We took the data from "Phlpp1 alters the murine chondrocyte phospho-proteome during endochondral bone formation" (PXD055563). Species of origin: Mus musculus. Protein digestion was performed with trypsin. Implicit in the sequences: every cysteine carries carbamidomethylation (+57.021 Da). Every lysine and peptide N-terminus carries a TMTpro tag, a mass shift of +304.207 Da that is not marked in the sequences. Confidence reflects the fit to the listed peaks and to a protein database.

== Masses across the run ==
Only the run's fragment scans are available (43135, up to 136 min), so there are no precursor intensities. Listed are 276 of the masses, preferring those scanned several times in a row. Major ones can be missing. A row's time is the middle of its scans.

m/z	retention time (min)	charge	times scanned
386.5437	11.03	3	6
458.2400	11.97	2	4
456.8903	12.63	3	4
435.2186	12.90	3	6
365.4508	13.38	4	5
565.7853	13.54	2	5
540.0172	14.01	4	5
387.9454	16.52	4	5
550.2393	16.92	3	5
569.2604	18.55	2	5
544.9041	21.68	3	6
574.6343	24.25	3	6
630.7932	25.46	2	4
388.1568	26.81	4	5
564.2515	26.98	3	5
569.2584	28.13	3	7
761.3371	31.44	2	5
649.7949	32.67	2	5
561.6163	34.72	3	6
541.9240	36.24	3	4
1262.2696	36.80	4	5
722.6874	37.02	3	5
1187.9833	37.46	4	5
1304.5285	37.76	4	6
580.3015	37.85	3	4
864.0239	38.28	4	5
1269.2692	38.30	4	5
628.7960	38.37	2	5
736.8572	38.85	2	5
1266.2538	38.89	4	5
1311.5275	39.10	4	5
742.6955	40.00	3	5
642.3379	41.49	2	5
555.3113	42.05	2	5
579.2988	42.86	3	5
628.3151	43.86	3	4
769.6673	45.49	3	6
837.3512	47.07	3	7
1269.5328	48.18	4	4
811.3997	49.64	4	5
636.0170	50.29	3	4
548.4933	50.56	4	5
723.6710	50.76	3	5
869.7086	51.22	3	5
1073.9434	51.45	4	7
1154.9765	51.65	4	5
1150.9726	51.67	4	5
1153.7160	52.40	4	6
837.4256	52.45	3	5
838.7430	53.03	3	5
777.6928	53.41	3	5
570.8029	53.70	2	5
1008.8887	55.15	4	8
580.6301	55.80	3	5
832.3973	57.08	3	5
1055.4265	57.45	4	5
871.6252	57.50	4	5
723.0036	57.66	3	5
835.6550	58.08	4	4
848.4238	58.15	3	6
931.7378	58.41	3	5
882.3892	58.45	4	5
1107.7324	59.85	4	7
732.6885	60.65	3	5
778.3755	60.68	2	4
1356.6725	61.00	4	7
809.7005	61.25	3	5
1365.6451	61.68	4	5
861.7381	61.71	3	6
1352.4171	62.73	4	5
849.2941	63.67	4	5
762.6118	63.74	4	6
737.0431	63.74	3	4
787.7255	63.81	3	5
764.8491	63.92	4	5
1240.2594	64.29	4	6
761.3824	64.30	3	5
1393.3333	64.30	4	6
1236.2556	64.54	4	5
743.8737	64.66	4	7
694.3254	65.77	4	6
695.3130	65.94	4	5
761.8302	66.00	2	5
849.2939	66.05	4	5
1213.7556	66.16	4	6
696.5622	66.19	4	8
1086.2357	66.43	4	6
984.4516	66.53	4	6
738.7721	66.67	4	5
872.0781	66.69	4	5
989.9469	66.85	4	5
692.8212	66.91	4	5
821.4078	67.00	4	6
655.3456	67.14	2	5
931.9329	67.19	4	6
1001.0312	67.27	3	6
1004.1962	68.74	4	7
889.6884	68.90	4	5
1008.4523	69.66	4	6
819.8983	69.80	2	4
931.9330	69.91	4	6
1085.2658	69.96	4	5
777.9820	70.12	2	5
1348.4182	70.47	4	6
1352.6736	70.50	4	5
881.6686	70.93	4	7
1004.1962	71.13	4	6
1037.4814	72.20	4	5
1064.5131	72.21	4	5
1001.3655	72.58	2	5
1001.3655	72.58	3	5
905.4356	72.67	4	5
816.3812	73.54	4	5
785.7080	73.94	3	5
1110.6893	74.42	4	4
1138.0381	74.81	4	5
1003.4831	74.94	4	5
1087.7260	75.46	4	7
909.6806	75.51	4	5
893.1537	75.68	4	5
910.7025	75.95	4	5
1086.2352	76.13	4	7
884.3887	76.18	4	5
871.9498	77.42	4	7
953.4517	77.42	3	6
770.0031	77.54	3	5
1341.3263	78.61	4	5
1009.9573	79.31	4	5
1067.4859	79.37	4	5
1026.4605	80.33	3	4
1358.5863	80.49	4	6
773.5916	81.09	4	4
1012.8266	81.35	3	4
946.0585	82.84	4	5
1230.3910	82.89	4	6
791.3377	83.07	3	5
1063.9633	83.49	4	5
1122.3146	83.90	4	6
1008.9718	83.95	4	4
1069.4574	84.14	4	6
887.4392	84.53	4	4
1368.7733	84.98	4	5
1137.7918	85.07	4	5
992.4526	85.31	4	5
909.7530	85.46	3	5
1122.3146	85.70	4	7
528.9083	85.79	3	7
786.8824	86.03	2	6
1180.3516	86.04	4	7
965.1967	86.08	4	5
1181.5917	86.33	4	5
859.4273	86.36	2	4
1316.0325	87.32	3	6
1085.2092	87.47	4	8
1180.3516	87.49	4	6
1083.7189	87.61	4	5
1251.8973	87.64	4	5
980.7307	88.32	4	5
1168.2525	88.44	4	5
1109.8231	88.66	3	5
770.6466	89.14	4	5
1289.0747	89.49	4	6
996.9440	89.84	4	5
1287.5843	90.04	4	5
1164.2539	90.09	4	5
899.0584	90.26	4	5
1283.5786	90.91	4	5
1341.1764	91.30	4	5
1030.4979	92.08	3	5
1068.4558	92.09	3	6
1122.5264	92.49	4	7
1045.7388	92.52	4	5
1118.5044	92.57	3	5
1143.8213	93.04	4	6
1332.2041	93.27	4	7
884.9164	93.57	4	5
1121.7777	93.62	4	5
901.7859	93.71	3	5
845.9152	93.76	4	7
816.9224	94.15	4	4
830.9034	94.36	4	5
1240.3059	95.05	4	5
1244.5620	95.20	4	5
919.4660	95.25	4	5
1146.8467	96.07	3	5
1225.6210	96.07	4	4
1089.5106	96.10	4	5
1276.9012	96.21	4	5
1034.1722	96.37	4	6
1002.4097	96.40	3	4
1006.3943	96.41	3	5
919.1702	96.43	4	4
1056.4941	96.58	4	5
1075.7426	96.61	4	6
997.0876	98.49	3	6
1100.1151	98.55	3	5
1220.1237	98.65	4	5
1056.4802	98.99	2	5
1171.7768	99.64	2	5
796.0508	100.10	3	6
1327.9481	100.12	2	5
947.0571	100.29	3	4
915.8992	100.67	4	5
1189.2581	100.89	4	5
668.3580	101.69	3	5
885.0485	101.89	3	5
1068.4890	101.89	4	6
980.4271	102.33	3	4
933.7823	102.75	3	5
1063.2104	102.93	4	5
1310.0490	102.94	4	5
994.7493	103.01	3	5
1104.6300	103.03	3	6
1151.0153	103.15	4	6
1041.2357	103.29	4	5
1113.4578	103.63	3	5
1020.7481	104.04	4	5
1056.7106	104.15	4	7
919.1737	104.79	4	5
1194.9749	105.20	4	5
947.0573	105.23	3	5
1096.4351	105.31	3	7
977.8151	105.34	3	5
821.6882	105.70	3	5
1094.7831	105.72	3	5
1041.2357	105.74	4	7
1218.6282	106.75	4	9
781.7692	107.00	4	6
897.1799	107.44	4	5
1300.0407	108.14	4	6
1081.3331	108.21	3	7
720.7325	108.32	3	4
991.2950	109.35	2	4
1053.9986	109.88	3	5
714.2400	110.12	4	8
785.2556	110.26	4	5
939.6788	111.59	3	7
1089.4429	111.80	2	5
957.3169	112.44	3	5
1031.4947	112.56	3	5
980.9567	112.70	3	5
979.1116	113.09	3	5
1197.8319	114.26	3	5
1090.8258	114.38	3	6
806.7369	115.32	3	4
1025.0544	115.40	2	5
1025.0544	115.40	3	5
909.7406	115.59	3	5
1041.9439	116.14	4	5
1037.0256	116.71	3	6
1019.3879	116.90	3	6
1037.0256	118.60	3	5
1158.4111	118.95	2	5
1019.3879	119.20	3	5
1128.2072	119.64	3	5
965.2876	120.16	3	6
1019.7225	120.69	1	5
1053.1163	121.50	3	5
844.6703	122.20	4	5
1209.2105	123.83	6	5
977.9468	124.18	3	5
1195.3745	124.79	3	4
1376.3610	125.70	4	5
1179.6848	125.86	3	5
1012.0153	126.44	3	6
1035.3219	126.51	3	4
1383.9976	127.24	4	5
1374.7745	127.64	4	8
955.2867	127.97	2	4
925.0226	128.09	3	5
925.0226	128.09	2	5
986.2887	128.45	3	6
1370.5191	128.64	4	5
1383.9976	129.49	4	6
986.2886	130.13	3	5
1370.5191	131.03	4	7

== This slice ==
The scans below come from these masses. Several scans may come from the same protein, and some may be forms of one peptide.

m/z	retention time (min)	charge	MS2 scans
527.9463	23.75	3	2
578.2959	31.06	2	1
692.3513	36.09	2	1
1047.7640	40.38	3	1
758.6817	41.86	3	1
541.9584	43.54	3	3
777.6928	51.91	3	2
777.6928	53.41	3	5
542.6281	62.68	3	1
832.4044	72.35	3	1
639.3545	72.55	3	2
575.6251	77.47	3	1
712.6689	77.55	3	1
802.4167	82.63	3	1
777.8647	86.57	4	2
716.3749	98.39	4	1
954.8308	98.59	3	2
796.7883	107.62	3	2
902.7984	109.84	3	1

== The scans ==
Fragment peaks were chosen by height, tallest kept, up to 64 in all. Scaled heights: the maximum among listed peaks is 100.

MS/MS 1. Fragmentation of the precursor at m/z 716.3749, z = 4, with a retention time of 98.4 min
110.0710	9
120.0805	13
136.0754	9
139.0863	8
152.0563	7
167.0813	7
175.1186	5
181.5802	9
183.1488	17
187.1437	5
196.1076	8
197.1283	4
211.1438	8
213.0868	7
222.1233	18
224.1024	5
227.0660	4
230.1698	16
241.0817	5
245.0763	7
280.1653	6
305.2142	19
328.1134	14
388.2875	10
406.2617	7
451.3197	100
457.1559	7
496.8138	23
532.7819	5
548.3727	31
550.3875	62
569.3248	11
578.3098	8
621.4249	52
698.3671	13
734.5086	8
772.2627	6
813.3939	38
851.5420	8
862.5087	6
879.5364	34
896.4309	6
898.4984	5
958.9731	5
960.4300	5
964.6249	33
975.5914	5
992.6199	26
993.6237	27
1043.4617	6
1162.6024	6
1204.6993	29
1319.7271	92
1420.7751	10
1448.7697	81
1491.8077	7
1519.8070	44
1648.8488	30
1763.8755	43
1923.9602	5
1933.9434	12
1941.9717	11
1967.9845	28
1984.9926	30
Matched peaks: y1 +K = 451.3197, y2 +V = 550.3875, y3 +A = 621.4249, y4 +L = 734.5086, b5 = 879.5364, b6 +L = 992.6199, b6(2+) = 496.8138, b8 +PD = 1204.6993, b9 +D = 1319.7271, b10 +E = 1448.7697, b11 +A = 1519.8070, b12 +E = 1648.8488, b13 +D = 1763.8755, b5-NH3 = 862.5087, b6-NH3 = 975.5914, b15-H3PO4 = 1933.9434, a5 = 851.5420, a6 = 964.6249, a10 = 1420.7751, a11 = 1491.8077, LP-CO internal = 183.1488, LP internal = 211.1438, PD internal = 213.0868, DE-H2O internal = 227.0660, DE internal = 245.0763, PDD internal = 328.1134, PDDE internal = 457.1559, Imm-F = 120.0805, intact tag = 305.2142, b6 13C = 993.6237
Possible identities:
1. RVTFALPDDEAEDTS(ph)PLAVK (95%)

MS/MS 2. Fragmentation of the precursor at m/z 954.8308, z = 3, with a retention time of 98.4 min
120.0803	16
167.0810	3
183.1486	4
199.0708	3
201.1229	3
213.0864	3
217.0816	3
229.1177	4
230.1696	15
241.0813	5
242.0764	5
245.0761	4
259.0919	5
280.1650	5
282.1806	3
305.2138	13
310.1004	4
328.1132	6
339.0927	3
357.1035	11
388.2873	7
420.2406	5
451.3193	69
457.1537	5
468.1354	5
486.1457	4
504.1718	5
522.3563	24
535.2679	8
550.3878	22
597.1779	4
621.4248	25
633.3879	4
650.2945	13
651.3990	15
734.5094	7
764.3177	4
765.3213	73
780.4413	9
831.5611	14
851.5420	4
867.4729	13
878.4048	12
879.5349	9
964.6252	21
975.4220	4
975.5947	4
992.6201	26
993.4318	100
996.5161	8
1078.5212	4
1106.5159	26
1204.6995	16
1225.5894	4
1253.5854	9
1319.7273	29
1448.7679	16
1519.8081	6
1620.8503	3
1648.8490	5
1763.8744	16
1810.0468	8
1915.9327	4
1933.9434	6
The same neutral mass as scan 1, in a different charge state and at about the same time. The peaks in common include scan 1's b10, b11, b12, b13, y1, y2, y3 and y4.
Matched peaks: y1 +K = 451.3193, y2 +V = 550.3878, y3 +A = 621.4248, y4 +L = 734.5094, y5 +P = 831.5611, b5 = 879.5349, b6 +L = 992.6201, b8 +PD = 1204.6995, b9 +D = 1319.7273, b10 +E = 1448.7679, b11 +A = 1519.8081, b12 +E = 1648.8490, b13 +D = 1763.8744, y13-H2O(2+) = 878.4048, b6-NH3 = 975.5947, b15-H3PO4 = 1933.9434, a5 = 851.5420, a6 = 964.6252, a12 = 1620.8503, ALP internal = 282.1806, PDD internal = 328.1132, PDDE internal = 457.1537, Imm-F = 120.0803, intact tag = 305.2138
Possible identities:
1. RVTFALPDDEAEDTS(ph)PLAVK (95%)
2. RVTFALPDDEAEDT(ph)SPLAVK (5%)

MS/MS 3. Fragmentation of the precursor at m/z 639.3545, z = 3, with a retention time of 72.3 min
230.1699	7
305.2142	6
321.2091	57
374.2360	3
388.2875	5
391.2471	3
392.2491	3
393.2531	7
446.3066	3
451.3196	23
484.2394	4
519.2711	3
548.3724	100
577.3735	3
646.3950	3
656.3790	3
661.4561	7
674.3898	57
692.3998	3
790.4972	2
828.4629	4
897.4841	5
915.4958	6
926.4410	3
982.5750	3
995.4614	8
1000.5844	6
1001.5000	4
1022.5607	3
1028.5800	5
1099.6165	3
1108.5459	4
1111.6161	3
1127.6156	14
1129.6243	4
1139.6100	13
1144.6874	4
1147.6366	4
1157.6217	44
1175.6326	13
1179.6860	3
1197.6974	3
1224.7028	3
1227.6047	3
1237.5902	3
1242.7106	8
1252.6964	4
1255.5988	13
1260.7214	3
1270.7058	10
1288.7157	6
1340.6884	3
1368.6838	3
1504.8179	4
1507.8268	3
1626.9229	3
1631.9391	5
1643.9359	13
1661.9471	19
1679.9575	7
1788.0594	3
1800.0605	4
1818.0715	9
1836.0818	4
Matched peaks: y1 +K = 451.3196, y2 +P = 548.3724, y3 +I = 661.4561, y4 +E = 790.4972, y8 = 1144.6874, b6 = 926.4410, b9 +SLE = 1255.5988, b10 +I = 1368.6838, b4-H3PO4 = 674.3898, b6-H3PO4 = 828.4629, b7-H3PO4 = 915.4958, b7-H2O = 995.4614, b8-H3PO4 = 1028.5800, b8-H2O = 1108.5459, b9-H3PO4 = 1157.6217, b9-H2O = 1237.5902, b10-H3PO4 = 1270.7058, a3 = 577.3735, a9 = 1227.6047, a10 = 1340.6884, PGSLE internal = 484.2394, intact tag = 305.2142
Possible identities:
1. RGSS(ph)PGSLEIPK (85%)
2. RGS(ph)SPGSLEIPK (15%)

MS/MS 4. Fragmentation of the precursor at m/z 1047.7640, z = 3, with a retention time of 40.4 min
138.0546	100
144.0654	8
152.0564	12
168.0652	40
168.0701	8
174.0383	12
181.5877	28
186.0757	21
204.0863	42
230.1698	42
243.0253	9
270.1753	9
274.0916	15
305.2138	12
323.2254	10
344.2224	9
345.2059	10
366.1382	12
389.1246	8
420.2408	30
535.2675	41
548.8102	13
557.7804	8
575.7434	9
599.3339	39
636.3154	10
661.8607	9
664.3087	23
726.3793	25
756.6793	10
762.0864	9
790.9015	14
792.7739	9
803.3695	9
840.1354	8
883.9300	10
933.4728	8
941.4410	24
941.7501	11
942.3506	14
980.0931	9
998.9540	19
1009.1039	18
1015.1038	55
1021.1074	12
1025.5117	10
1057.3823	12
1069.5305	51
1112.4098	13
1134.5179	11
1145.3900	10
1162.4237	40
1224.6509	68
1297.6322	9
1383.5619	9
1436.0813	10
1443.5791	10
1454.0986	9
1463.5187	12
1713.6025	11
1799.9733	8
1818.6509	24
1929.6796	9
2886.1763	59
Matched peaks: y10 = 1145.3900, b1 +D = 420.2408, b2 +D = 535.2675, b3 +E = 664.3087, b4(2+) +K = 548.8102, b6(2+) +EP = 661.8607, b7(2+) +E = 726.3793, b8(2+) +E = 790.9015, b10(2+) +GE = 883.9300, b11(2+) +D = 941.4410, b12(2+) +D = 998.9540, b14(2+) +RD = 1134.5179, y11-H3PO4 = 1162.4237, y14-H3PO4 = 1463.5187, y17-H3PO4 = 1818.6509, a3 = 636.3154, precursor-H3PO4(3+) = 1015.1038, intact tag = 305.2138
Possible identities:
1. DDEKEPEEGEDDRDS(ph)ANGEDDS (98%)

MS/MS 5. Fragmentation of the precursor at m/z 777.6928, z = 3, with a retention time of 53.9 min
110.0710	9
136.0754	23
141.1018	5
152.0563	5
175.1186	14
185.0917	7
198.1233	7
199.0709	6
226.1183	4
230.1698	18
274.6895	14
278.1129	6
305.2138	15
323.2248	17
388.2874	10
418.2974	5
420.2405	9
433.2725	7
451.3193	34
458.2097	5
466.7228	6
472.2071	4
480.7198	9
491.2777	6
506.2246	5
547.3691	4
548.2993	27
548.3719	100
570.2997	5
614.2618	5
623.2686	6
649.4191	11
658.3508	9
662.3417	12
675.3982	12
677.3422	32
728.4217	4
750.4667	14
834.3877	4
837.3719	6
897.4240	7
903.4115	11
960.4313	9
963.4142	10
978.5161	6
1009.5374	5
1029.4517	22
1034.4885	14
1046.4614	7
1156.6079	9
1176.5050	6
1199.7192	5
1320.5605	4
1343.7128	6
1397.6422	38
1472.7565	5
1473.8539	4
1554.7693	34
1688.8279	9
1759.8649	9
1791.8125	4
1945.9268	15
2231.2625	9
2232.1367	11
Matched peaks: y1 +K = 451.3193, y2 +P = 548.3719, y2(2+) = 274.6895, y3 +T = 649.4191, y4 +T = 750.4667, b2 +GA = 433.2725, b3 +D = 548.2993, b4 +N = 662.3417, b6 +DG = 834.3877, b7-H3PO4 = 903.4115, b8-H3PO4 = 960.4313, b10-H3PO4 = 1176.5050, b12-H3PO4 = 1320.5605, Imm-Y = 136.0754, intact tag = 305.2138
Possible identities:
1. GADNDGS(ph)GSESGYTTPK (95%)

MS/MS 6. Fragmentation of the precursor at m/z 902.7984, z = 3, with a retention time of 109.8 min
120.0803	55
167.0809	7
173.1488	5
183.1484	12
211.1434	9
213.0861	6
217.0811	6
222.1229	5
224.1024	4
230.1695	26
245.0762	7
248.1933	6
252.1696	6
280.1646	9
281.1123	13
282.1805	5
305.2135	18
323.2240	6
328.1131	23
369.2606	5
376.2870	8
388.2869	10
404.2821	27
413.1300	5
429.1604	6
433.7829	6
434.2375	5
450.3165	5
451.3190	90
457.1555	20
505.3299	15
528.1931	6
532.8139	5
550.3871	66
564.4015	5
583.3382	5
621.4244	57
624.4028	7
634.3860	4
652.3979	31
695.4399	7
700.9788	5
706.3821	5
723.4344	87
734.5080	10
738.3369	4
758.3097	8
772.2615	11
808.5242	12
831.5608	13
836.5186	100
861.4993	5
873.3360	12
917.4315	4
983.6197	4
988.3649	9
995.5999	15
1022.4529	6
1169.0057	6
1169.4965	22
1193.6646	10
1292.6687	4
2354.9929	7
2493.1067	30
Compared with scan 1, this peptide measures about 156.10 Da lighter. The peaks in common include that scan's y1, y2, y3 and y4. Moved by the same mass: scan 1's b5 to 723.4344 (b4 here), b6 to 836.5186 (b5 here), b10 to 1292.6687 (b9 here).
Matched peaks: y1 +K = 451.3190, y2 +V = 550.3871, y3 +A = 621.4244, y4 +L = 734.5080, y5 +P = 831.5608, b1 +V = 404.2821, b2 +T = 505.3299, b3 +F = 652.3979, b4 +A = 723.4344, b5 +L = 836.5186, b9 = 1292.6687, b3-H2O = 634.3860, a1 = 376.2870, a3 = 624.4028, a4 = 695.4399, a5 = 808.5242, LP-CO internal = 183.1484, LP internal = 211.1434, PD internal = 213.0861, DT internal = 217.0811, DE internal = 245.0762, ALP internal = 282.1805, PDD internal = 328.1131, PDDE internal = 457.1555, PDDEA internal = 528.1931, Imm-F = 120.0803, intact tag = 305.2135
Possible identities:
1. VTFALPDDEAEDTS(ph)PLAVK (85%)
2. VTFALPDDEAEDT(ph)SPLAVK (10%)

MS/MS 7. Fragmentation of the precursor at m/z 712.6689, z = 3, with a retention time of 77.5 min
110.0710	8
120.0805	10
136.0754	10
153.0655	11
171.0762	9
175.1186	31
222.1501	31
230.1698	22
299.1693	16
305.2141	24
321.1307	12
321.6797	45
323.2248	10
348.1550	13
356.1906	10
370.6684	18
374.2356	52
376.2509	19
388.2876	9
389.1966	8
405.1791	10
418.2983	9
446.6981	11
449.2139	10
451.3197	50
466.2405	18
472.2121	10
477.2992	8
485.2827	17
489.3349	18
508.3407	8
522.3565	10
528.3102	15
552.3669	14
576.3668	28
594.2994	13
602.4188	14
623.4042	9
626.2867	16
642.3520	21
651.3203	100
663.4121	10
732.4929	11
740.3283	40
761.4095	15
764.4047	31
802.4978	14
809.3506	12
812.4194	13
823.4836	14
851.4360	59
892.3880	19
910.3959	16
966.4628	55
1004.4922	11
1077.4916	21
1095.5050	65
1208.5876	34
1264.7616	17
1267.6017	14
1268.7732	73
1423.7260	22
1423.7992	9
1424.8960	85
Matched peaks: y1 +R = 175.1186, y3 +YQ = 466.2405, y4 +Q = 594.2994, y5 +G = 651.3203, y6 +L = 764.4047, y7 +S = 851.4360, y8 +D = 966.4628, y9 +E = 1095.5050, y10 +L = 1208.5876, b1 +S(ph) = 472.2121, b3 +PG = 626.2867, b4 +N = 740.3283, y3-NH3 = 449.2139, y9-H2O = 1077.4916, b3-H3PO4 = 528.3102, b4-H3PO4 = 642.3520, b5-H2O = 809.3506, b6-H2O = 910.3959, LGQ internal = 299.1693, Imm-Y = 136.0754, intact tag = 305.2141
Possible identities:
1. S(ph)PGNSTLEDSLGQYQR (99%)

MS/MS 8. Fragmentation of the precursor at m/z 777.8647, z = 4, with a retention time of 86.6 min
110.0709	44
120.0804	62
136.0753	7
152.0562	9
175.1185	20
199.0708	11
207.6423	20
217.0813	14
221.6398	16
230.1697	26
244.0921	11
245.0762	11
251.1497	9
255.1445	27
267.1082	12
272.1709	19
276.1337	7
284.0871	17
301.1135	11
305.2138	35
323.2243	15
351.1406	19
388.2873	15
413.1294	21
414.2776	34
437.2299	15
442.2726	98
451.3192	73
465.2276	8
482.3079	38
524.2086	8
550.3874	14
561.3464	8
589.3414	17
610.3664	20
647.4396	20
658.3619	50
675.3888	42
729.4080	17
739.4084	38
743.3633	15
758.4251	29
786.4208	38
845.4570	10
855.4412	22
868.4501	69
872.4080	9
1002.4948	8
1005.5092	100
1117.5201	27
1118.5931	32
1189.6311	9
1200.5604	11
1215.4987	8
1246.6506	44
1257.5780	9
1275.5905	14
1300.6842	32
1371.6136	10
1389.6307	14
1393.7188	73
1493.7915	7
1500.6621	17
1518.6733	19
Matched peaks: y1 +R = 175.1185, y2 +P = 272.1709, y4 +PL = 482.3079, y5 +Q = 610.3664, y6 +E = 739.4084, y7 +E = 868.4501, y8 +H = 1005.5092, y9 +L = 1118.5931, y10 +A = 1189.6311, y11 +G = 1246.6506, y12 +F = 1393.7188, b1 +H = 442.2726, b1(2+) = 221.6398, b2 +F = 589.3414, b7 = 1215.4987, y2-NH3 = 255.1445, b3-H2O = 658.3619, b4-H2O = 786.4208, b5-H3PO4(2+) = 437.2299, b6-H3PO4 = 1002.4948, b7-H3PO4 = 1117.5201, b9-H3PO4 = 1275.5905, b10-H3PO4 = 1389.6307, b11-H3PO4 = 1518.6733, a1 = 414.2776, a2 = 561.3464, DT-H2O internal = 199.0708, DT internal = 217.0813, NE internal = 244.0921, ED internal = 245.0762, LH internal = 251.1497, HE internal = 267.1082, FGA internal = 276.1337, GNE internal = 301.1135, HEEQ internal = 524.2086, Imm-H = 110.0709, Imm-F = 120.0804, intact tag = 305.2138
Possible identities:
1. HFSQS(ph)EDTGNEVFGALHEEQPLPR (50%)
2. HFS(ph)QSEDTGNEVFGALHEEQPLPR (45%)

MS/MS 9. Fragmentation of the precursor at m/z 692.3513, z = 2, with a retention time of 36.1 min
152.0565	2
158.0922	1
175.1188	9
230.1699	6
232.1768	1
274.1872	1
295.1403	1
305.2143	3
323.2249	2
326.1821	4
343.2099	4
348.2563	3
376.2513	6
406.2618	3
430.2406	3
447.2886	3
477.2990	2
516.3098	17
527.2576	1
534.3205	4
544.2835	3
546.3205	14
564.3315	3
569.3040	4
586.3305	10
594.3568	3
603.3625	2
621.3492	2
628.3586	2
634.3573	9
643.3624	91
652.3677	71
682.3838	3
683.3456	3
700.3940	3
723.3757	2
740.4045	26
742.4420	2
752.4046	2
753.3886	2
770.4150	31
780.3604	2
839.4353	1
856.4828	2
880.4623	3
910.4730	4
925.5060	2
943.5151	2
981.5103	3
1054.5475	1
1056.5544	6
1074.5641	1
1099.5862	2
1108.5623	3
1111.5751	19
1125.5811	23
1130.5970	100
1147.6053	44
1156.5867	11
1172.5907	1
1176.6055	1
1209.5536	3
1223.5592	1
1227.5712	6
Matched peaks: y1 +R = 175.1188, y3 +PA = 343.2099, y4 +S = 430.2406, y5 +N = 544.2835, y7 +PV = 740.4045, b1 +T = 406.2618, b2 +A = 477.2990, y1-NH3 = 158.0922, y3-NH3 = 326.1821, y5-NH3 = 527.2576, y7-NH3 = 723.3757, y9-H3PO4 = 880.4623, b3-H3PO4 = 546.3205, b5-H3PO4 = 742.4420, b6-H3PO4 = 856.4828, b7-H3PO4 = 943.5151, precursor-H2O(2+) = 683.3456, intact tag = 305.2143
Possible identities:
1. TAS(ph)PVNSPAR (99%)

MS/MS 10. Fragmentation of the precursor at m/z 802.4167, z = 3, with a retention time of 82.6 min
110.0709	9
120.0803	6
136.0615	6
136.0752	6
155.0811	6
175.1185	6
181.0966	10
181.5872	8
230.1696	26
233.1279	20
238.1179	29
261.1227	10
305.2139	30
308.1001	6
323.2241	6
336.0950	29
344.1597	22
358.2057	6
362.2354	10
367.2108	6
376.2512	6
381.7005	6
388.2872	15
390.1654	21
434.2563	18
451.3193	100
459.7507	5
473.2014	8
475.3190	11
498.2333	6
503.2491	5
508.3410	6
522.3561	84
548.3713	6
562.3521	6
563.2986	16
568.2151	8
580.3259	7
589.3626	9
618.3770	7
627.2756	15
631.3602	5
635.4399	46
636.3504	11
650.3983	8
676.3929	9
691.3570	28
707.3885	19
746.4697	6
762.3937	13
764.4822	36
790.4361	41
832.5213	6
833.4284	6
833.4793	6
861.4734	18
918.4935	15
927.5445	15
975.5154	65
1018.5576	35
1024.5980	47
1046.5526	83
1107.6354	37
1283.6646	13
Matched peaks: y1 +K = 451.3193, y2 +A = 522.3561, y3 +L = 635.4399, y4 +E = 764.4822, y5 +Y = 927.5445, y6 +P = 1024.5980, b1 +G = 362.2354, b2 +L = 475.3190, b4 +GG = 589.3626, b5 +S = 676.3929, b7 +GG = 790.4361, b8 +A = 861.4734, b9 +G = 918.4935, b10 +G = 975.5154, b11 +A = 1046.5526, y4-H2O = 746.4697, y7-H3PO4 = 1107.6354, y9-H3PO4(2+) = 631.3602, b14-H3PO4 = 1283.6646, a8 = 833.4793, a11 = 1018.5576, PG internal = 155.0811, PY-CO internal = 233.1279, PY internal = 261.1227, PGT(ph) internal = 336.0950, PYE internal = 390.1654, PYEL internal = 503.2491, Imm-Y = 136.0752, intact tag = 305.2139
Possible identities:
1. GLGGSGGAGGAPGT(ph)PYELAK (99%)

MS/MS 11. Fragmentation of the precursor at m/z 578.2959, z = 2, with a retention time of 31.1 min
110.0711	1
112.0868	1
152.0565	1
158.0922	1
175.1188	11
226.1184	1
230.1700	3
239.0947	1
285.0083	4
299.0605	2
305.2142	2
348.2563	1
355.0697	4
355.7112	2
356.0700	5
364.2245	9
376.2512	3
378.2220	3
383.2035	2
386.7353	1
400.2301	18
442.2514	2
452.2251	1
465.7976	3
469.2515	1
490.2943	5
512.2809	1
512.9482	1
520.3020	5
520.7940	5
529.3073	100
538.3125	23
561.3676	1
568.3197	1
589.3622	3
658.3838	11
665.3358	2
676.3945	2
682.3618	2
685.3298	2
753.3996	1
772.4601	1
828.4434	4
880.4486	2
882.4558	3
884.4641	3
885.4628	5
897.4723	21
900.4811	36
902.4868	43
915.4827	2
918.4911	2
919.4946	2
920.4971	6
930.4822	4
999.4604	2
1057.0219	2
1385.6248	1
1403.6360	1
Matched peaks: y1 +R = 175.1188, y3 +PQ = 400.2301, b1 +A = 376.2512, b2 +N = 490.2943, b3 +V = 589.3622, y1-NH3 = 158.0922, y3-NH3 = 383.2035, y4-H3PO4 = 469.2515, y5-H3PO4 = 568.3197, y6-H3PO4 = 682.3618, b4-H3PO4 = 658.3838, a1 = 348.2563, a3 = 561.3676, precursor-H3PO4(2+) = 529.3073, PQ internal = 226.1184, Imm-R-NH3 = 112.0868, intact tag = 305.2142
Possible identities:
1. ANVS(ph)PQR (95%)

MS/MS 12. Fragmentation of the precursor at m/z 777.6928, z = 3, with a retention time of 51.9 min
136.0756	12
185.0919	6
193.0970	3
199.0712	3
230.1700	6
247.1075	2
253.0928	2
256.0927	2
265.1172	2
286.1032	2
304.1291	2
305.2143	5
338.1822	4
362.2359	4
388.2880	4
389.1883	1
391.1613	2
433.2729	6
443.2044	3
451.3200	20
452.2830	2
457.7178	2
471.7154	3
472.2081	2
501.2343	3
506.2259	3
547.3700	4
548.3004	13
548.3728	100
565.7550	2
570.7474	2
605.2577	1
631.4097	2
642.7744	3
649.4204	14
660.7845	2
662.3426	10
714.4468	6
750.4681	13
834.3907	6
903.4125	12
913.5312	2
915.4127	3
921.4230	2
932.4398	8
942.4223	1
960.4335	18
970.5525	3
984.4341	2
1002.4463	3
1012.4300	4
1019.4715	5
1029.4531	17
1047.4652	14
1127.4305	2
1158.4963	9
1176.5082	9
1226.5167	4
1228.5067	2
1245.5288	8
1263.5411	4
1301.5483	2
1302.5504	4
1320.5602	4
The same precursor as scan 5, but 2 min earlier. A modification may sit on another residue here, which would move the fragments between the two sites. Recurring here: that scan's b2, b3, b4, b6, y1, y2, y3 and y4.
Matched peaks: y1 +K = 451.3200, y2 +P = 548.3728, y3 +T = 649.4204, y4 +T = 750.4681, y5 +Y = 913.5312, y6 +G = 970.5525, b1 +G = 362.2359, b2 +A = 433.2729, b3 +D = 548.3004, b4 +N = 662.3426, b6 +DG = 834.3907, b7 +S = 921.4230, y3-H2O = 631.4097, b7-H2O = 903.4125, b8-H2O = 960.4335, b9-H3PO4 = 1047.4652, b9-H2O = 1127.4305, b10-H3PO4 = 1176.5082, b11-H3PO4 = 1263.5411, b12-H3PO4 = 1320.5602, YT-H2O internal = 247.1075, YT internal = 265.1172, Imm-Y = 136.0756, intact tag = 305.2143
Possible identities:
1. GADNDGSGS(ph)ESGYTTPK (60%)
2. GADNDGS(ph)GSESGYTTPK (30%)
3. GADNDGSGSES(ph)GYTTPK (5%)

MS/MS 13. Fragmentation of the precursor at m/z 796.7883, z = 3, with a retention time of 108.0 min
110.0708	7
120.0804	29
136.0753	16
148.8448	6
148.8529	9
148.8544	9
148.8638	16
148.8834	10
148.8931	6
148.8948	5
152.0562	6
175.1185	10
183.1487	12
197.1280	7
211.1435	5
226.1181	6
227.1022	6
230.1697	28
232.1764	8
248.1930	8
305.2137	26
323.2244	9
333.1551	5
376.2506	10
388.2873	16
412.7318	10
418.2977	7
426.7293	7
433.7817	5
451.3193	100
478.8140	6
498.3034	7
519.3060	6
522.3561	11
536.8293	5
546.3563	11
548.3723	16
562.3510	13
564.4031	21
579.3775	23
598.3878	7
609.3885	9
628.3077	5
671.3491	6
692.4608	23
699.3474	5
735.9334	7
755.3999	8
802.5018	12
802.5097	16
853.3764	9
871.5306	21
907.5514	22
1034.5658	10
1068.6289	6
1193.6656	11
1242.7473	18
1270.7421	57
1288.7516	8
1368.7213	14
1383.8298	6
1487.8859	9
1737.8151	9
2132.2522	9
Matched peaks: y1 +K = 451.3193, y2 +Q = 579.3775, y3 +L = 692.4608, y5 +SQ = 907.5514, b1 +I = 418.2977, b4 +RID = 802.5097, b9 = 1368.7213, y2-NH3 = 562.3510, y9-H3PO4 = 1288.7516, b5-H2O = 871.5306, b9-H3PO4 = 1270.7421, b10-H3PO4 = 1383.8298, b11-H3PO4(2+) = 735.9334, intact tag = 305.2137
Possible identities:
1. IRIDSLS(ph)AQLSQLQK (85%)
2. IRIDS(ph)LSAQLSQLQK (15%)

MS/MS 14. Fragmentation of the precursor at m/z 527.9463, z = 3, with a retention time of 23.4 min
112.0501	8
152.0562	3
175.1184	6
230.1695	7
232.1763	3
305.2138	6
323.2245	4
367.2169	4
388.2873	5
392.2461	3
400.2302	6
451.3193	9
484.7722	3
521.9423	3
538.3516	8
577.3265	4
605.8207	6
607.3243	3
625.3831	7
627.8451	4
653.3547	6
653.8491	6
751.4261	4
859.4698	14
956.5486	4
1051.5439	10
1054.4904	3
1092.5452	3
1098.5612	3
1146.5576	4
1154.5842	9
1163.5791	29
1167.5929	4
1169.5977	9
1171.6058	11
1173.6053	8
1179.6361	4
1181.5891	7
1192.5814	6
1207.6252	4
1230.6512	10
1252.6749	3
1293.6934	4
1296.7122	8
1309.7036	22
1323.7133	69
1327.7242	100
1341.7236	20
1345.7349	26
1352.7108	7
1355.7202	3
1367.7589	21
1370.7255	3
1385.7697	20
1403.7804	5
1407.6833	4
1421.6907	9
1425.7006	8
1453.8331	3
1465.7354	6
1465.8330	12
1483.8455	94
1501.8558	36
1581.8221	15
Matched peaks: y1 +K = 451.3193, y2 +S = 538.3516, y3 +S = 625.3831, b1 +S = 392.2461, b3 +GQ = 577.3265, b4(2+) +R = 367.2169, y5-H3PO4 = 751.4261, b6-H3PO4 = 859.4698, precursor-H2O(3+) = 521.9423, precursor = 1581.8221, intact tag = 305.2138
Possible identities:
1. SGQRGS(ph)SSK (85%)
2. none of these (15%)

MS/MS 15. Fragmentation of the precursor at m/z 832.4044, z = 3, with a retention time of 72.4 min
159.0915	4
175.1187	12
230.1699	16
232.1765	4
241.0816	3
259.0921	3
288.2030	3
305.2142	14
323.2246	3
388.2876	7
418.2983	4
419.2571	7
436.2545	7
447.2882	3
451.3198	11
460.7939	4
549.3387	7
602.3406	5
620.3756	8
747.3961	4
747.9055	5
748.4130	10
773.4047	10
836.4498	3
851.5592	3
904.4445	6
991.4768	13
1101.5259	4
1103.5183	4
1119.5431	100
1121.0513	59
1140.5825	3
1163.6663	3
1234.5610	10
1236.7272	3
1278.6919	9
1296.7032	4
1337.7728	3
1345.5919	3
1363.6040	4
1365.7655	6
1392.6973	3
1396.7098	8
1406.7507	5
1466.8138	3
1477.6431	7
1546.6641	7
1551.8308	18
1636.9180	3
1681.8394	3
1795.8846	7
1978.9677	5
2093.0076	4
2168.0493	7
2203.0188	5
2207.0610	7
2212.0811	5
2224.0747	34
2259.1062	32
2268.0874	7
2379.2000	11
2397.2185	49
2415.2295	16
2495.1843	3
Matched peaks: y1 +R = 175.1187, y2 +I = 288.2030, y4 +WQ = 602.3406, y6 +GN = 773.4047, y7 +M = 904.4445, y8 +S = 991.4768, y9 +Q = 1119.5431, y10 +D = 1234.5610, y11 +E = 1363.6040, y12 +N = 1477.6431, b1 +N = 419.2571, b2 +K = 851.5592, y9-H2O = 1101.5259, y11-H2O = 1345.5919, y13-H3PO4 = 1546.6641, y14-H3PO4 = 1978.9677, b3-H3PO4(2+) = 460.7939, b5-H3PO4 = 1163.6663, b6-H3PO4 = 1278.6919, b7-H3PO4 = 1406.7507, b8-H3PO4(2+) = 747.3961, b10-H3PO4 = 1681.8394, b11-H3PO4 = 1795.8846, precursor = 2495.1843, Imm-W = 159.0915, intact tag = 305.2142
Possible identities:
1. NKS(ph)NEDQSMGNWQIR (99%)

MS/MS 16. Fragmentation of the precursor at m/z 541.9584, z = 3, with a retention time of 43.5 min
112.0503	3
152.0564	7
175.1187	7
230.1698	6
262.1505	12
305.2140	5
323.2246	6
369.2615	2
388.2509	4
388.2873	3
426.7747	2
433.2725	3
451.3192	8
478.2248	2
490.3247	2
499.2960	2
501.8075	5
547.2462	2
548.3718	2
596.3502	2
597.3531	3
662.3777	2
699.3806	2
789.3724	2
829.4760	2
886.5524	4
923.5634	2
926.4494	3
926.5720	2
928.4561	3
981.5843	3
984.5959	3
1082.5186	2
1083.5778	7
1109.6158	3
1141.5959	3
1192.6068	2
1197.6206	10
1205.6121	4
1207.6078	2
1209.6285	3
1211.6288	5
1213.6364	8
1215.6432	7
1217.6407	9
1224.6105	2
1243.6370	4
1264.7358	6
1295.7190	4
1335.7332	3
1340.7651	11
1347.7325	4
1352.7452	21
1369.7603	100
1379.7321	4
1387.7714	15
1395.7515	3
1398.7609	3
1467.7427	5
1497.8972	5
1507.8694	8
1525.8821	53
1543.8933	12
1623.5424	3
Matched peaks: y1 +R = 175.1187, y2 +S = 262.1505, y4 +SE = 478.2248, b1(2+) +K = 369.2615, b3(2+) +LE = 490.3247, y5-H3PO4 = 547.2462, y7-H3PO4 = 789.3724, b6-H3PO4 = 1264.7358, intact tag = 305.2140
Possible identities:
1. KLES(ph)SESR (90%)

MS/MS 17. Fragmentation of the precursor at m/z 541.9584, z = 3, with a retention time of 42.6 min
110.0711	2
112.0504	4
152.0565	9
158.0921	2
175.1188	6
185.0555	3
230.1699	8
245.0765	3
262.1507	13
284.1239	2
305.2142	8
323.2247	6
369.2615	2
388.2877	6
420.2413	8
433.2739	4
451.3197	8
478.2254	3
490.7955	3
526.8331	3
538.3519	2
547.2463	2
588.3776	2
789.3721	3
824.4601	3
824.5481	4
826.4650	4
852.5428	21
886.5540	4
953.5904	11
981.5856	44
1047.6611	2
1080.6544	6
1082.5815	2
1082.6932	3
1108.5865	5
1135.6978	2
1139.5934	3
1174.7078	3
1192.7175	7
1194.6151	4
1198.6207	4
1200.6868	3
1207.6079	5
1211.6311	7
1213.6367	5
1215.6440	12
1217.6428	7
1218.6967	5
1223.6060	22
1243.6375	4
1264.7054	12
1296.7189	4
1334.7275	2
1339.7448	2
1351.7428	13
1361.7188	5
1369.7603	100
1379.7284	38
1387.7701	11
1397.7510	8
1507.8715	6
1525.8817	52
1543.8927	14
Same precursor as scan 16. The peaks in common include scan 16's b1(2+), y1, y2 and y4.
Matched peaks: y1 +R = 175.1188, y2 +S = 262.1507, y4 +SE = 478.2254, b1(2+) +K = 369.2615, y1-NH3 = 158.0921, y5-H3PO4 = 547.2463, y7-H3PO4 = 789.3721, b5-H3PO4 = 1135.6978, b5-H2O = 1215.6440, intact tag = 305.2142
Possible identities:
1. KLES(ph)SESR (85%)
2. none of these (15%)

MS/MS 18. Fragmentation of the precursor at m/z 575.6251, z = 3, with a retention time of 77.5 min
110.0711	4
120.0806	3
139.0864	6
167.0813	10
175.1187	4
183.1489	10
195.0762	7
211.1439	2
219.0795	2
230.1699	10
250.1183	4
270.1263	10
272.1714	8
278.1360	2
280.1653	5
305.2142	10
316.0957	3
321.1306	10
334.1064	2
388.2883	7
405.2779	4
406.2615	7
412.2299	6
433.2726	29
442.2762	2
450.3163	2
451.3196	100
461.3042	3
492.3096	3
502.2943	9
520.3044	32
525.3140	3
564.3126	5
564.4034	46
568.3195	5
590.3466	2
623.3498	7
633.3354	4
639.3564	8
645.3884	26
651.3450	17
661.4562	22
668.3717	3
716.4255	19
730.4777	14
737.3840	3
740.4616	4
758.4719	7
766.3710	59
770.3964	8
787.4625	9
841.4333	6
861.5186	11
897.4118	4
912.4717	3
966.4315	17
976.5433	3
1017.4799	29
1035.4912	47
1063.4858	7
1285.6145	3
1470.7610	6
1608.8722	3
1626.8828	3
Matched peaks: y1 +K = 451.3196, y2 +I = 564.4034, y3 +P = 661.4562, b1 +Q = 433.2726, b2 +S = 520.3044, b3 +M = 651.3450, b4 +D = 766.3710, b5 +M = 897.4118, y4-H3PO4 = 730.4777, y5-H3PO4 = 861.5186, y6-H3PO4 = 976.5433, b2-H2O = 502.2943, b3-H2O = 633.3354, b6-H3PO4 = 966.4315, b7-H3PO4 = 1063.4858, a1 = 405.2779, a2 = 492.3096, a3 = 623.3498, PI-CO internal = 183.1489, PI internal = 211.1439, SM internal = 219.0795, SMD-H2O internal = 316.0957, SMD internal = 334.1064, intact tag = 305.2142
Possible identities:
1. QSMDMS(ph)PIK (99%)

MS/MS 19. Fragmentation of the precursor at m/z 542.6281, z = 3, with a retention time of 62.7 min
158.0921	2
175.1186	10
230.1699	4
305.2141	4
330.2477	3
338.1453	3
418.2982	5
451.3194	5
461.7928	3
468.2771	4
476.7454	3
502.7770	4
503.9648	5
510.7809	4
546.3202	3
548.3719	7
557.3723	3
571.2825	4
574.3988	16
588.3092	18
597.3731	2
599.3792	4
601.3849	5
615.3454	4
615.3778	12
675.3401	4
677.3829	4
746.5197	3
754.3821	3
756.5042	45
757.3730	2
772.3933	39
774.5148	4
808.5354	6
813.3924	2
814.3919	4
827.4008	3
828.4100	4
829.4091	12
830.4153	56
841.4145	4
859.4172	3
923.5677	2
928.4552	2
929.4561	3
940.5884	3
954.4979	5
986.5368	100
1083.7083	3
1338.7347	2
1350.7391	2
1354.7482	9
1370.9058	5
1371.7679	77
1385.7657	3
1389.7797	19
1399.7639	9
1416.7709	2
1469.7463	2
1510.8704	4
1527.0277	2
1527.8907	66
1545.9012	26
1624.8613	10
Matched peaks: y1 +R = 175.1186, y5 = 588.3092, y6 +S = 675.3401, y7 +P = 772.3933, b1 +L = 418.2982, b2 +R = 574.3988, y1-NH3 = 158.0921, y5-NH3 = 571.2825, y7-H2O = 754.3821, y8-H3PO4 = 841.4145, y9-H3PO4 = 954.4979, b2-NH3 = 557.3723, b4-H3PO4 = 756.5042, b6-H3PO4 = 940.5884, b6-H2O(2+) = 510.7809, intact tag = 305.2141
Possible identities:
1. LRLS(ph)PSPTSQR (99%)

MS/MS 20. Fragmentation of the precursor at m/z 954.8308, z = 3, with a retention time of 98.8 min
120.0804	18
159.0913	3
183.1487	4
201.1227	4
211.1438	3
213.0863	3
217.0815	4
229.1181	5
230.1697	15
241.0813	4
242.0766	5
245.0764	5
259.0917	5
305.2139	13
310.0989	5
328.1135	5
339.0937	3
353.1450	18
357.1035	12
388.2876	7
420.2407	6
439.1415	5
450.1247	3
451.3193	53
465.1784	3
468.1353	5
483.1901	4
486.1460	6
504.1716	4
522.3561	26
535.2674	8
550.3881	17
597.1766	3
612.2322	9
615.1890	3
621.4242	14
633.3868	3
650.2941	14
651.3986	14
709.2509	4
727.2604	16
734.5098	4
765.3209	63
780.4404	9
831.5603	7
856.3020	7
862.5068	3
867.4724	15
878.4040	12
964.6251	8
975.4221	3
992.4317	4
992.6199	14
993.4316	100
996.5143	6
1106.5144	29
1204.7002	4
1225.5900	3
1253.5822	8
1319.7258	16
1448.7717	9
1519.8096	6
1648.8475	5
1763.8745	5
Same precursor as scan 2 and at about the same time. The peaks in common include that scan's b11, b12, b13, y1, y2, y3, y4 and y5.
Matched peaks: y1 +K = 451.3193, y2 +V = 550.3881, y3 +A = 621.4242, y4 +L = 734.5098, y5 +P = 831.5603, b6 = 992.6199, b8 +PD = 1204.7002, b9 +D = 1319.7258, b10 +E = 1448.7717, b11 +A = 1519.8096, b12 +E = 1648.8475, b13 +D = 1763.8745, y13-H2O(2+) = 878.4040, b5-NH3 = 862.5068, a6 = 964.6251, PDD internal = 328.1135, Imm-F = 120.0804, intact tag = 305.2139
Possible identities:
1. RVTFALPDDEAEDTS(ph)PLAVK (85%)
2. RVTFALPDDEAEDT(ph)SPLAVK (10%)

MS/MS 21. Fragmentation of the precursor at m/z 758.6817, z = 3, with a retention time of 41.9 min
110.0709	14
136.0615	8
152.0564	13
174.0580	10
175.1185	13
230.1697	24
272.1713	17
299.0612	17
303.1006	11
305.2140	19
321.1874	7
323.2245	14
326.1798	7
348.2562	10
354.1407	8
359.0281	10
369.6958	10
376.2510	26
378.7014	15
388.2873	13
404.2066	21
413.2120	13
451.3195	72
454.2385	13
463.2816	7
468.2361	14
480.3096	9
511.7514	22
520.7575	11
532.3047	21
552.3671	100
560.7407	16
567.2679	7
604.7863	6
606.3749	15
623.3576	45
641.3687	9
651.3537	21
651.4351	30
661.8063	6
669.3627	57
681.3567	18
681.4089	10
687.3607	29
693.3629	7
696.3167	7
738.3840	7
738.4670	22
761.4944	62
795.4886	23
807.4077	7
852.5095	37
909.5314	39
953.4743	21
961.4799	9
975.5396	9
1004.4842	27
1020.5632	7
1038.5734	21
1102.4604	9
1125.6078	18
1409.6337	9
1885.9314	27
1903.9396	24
Matched peaks: y1 +K = 451.3195, y2 +T = 552.3671, y3 +V = 651.4351, y4 +S = 738.4670, y5 +G = 795.4886, y6 +G = 852.5095, y7 +G = 909.5314, y8 +Q(deam) = 1038.5734, y9 +S = 1125.6078, b1 +A = 376.2510, b2 +S = 463.2816, y8-H2O = 1020.5632, b3-H3PO4 = 532.3047, b4-H3PO4 = 669.3627, b5-H3PO4(2+) = 378.7014, a1 = 348.2562, Imm-H = 110.0709, intact tag = 305.2140
Possible identities:
1. ASS(ph)HSS(ph)QSQ(deam)GGGSVTK (90%)

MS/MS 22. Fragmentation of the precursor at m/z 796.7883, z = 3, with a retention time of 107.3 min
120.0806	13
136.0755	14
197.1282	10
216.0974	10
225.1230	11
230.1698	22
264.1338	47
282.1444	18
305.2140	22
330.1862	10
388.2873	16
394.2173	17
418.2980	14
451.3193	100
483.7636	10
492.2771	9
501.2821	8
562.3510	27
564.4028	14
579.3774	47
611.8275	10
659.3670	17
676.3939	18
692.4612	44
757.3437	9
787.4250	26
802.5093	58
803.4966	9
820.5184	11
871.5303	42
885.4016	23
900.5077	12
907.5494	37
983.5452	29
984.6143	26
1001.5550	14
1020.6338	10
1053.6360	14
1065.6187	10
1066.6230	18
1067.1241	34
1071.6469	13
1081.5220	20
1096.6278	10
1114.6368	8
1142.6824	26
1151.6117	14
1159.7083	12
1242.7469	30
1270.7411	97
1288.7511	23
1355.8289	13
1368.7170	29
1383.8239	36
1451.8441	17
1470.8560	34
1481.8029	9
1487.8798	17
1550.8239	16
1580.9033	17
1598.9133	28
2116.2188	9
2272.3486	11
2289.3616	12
The same precursor as scan 13. A modification may sit on another residue here, which would move the fragments between the two sites. Shared peaks include scan 13's b1, b4, b9, y1, y2, y3 and y5.
Matched peaks: y1 +K = 451.3193, y2 +Q = 579.3774, y3 +L = 692.4612, y4 +Q = 820.5184, y5 +S = 907.5494, y6 +L = 1020.6338, b1 +I = 418.2980, b4 +RID = 802.5093, b9 = 1368.7170, b10 +L = 1481.8029, y2-NH3 = 562.3510, y4-NH3 = 803.4966, y9-H2O = 1288.7511, b5-H3PO4 = 871.5303, b6-H3PO4 = 984.6143, b7-H3PO4 = 1071.6469, b7-H2O = 1151.6117, b8-H3PO4 = 1142.6824, b8-H2O(2+) = 611.8275, b9-H3PO4 = 1270.7411, b10-H3PO4 = 1383.8239, b11-H3PO4 = 1470.8560, b11-H2O = 1550.8239, b12-H3PO4 = 1598.9133, SQ internal = 216.0974, intact tag = 305.2140
Possible identities:
1. IRIDS(ph)LSAQLSQLQK (50%)
2. IRIDSLS(ph)AQLSQLQK (50%)

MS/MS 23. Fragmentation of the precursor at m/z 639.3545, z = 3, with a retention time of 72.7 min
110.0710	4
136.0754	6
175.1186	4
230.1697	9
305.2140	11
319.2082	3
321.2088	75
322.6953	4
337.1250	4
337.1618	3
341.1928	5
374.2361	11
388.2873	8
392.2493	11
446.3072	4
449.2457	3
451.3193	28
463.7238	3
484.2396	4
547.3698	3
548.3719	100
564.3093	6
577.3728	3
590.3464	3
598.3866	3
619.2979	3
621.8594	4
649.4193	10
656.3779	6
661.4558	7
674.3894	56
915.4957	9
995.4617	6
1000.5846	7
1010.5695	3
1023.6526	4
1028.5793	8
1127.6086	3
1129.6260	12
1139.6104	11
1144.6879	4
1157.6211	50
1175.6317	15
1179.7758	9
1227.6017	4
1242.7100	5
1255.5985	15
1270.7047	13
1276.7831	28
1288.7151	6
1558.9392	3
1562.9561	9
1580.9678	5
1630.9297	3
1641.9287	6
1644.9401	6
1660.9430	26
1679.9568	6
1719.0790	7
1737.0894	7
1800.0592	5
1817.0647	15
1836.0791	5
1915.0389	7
Same precursor as scan 3 and at about the same time. The peaks in common include that scan's b9, y1, y2, y3 and y8.
Matched peaks: y1 +K = 451.3193, y2 +P = 548.3719, y3 +I = 661.4558, y8 = 1144.6879, b6(2+) = 463.7238, b9 +SLE = 1255.5985, b4-H3PO4 = 674.3894, b7-H3PO4 = 915.4957, b7-H2O = 995.4617, b8-H3PO4 = 1028.5793, b9-H3PO4 = 1157.6211, b9-H2O(2+) = 619.2979, b10-H3PO4 = 1270.7047, a3 = 577.3728, a9 = 1227.6017, PGSLE internal = 484.2396, intact tag = 305.2140
Possible identities:
1. RGSS(ph)PGSLEIPK (90%)
2. RGS(ph)SPGSLEIPK (10%)

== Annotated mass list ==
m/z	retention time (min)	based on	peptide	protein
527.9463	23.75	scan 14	SGQRGS(ph)SSK	Hnrnpc
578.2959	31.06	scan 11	ANVS(ph)PQR	Ralgapa1
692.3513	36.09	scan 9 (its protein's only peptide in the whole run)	TAS(ph)PVNSPAR	Fsd1 (rests on one peptide)
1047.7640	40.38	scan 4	DDEKEPEEGEDDRDS(ph)ANGEDDS	Hnrnpc
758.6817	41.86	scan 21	ASS(ph)HSS(ph)QSQ(deam)GGGSVTK	Lmna
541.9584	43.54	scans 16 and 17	KLES(ph)SESR	Lmna
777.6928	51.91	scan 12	GADNDGSGS(ph)ESGYTTPK (site uncertain)	Nufip2
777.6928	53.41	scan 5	GADNDGS(ph)GSESGYTTPK	Nufip2
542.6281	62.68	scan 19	LRLS(ph)PSPTSQR	Lmna
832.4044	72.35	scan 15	NKS(ph)NEDQSMGNWQIR	Lmna
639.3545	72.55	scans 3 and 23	RGSS(ph)PGSLEIPK (site uncertain)	Ralgapa1
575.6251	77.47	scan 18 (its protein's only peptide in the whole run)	QSMDMS(ph)PIK	Dhx8 (rests on one peptide)
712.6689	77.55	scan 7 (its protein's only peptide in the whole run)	S(ph)PGNSTLEDSLGQYQR	Sdccag8 (rests on one peptide)
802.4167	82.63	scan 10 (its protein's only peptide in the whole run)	GLGGSGGAGGAPGT(ph)PYELAK	Prr12 (rests on one peptide)
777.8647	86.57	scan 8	HFSQS(ph)EDTGNEVFGALHEEQPLPR (site uncertain)	Ralgapa1
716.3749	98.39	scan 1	RVTFALPDDEAEDTS(ph)PLAVK	Mphosph10
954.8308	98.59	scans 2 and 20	RVTFALPDDEAEDTS(ph)PLAVK (site uncertain)	Mphosph10
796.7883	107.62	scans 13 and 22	IRIDSLS(ph)AQLSQLQK (site uncertain)	Lmna
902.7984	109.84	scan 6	VTFALPDDEAEDTS(ph)PLAVK (site uncertain)	Mphosph10

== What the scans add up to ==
- Scans 1, 2, 6 and 20: 2 peptides of U3 small nucleolar ribonucleoprotein protein MPP10 (Mphosph10, Q810V0). These scans cover residues 332-351 of its 681 residues.
- Scans 3, 8, 11 and 23: 3 peptides of Ral GTPase activating protein, alpha subunit 1 (Ralgapa1, A0A2I3BRX9). These scans cover residues 770-793, 1234-1240 and 1313-1324 of its 2538 residues.
- Scans 4 and 14: 2 peptides of Heterogeneous nuclear ribonucleoproteins C1/C2 (Hnrnpc, Q9Z204). These scans cover residues 177-185 and 292-313 of its 313 residues.
- Scans 13, 15, 16, 17, 19, 21 and 22: 5 peptides of Prelamin-A/C (Lmna, P48678). These scans cover residues 297-311, 387-397, 402-417, 420-427 and 456-470 of its 665 residues.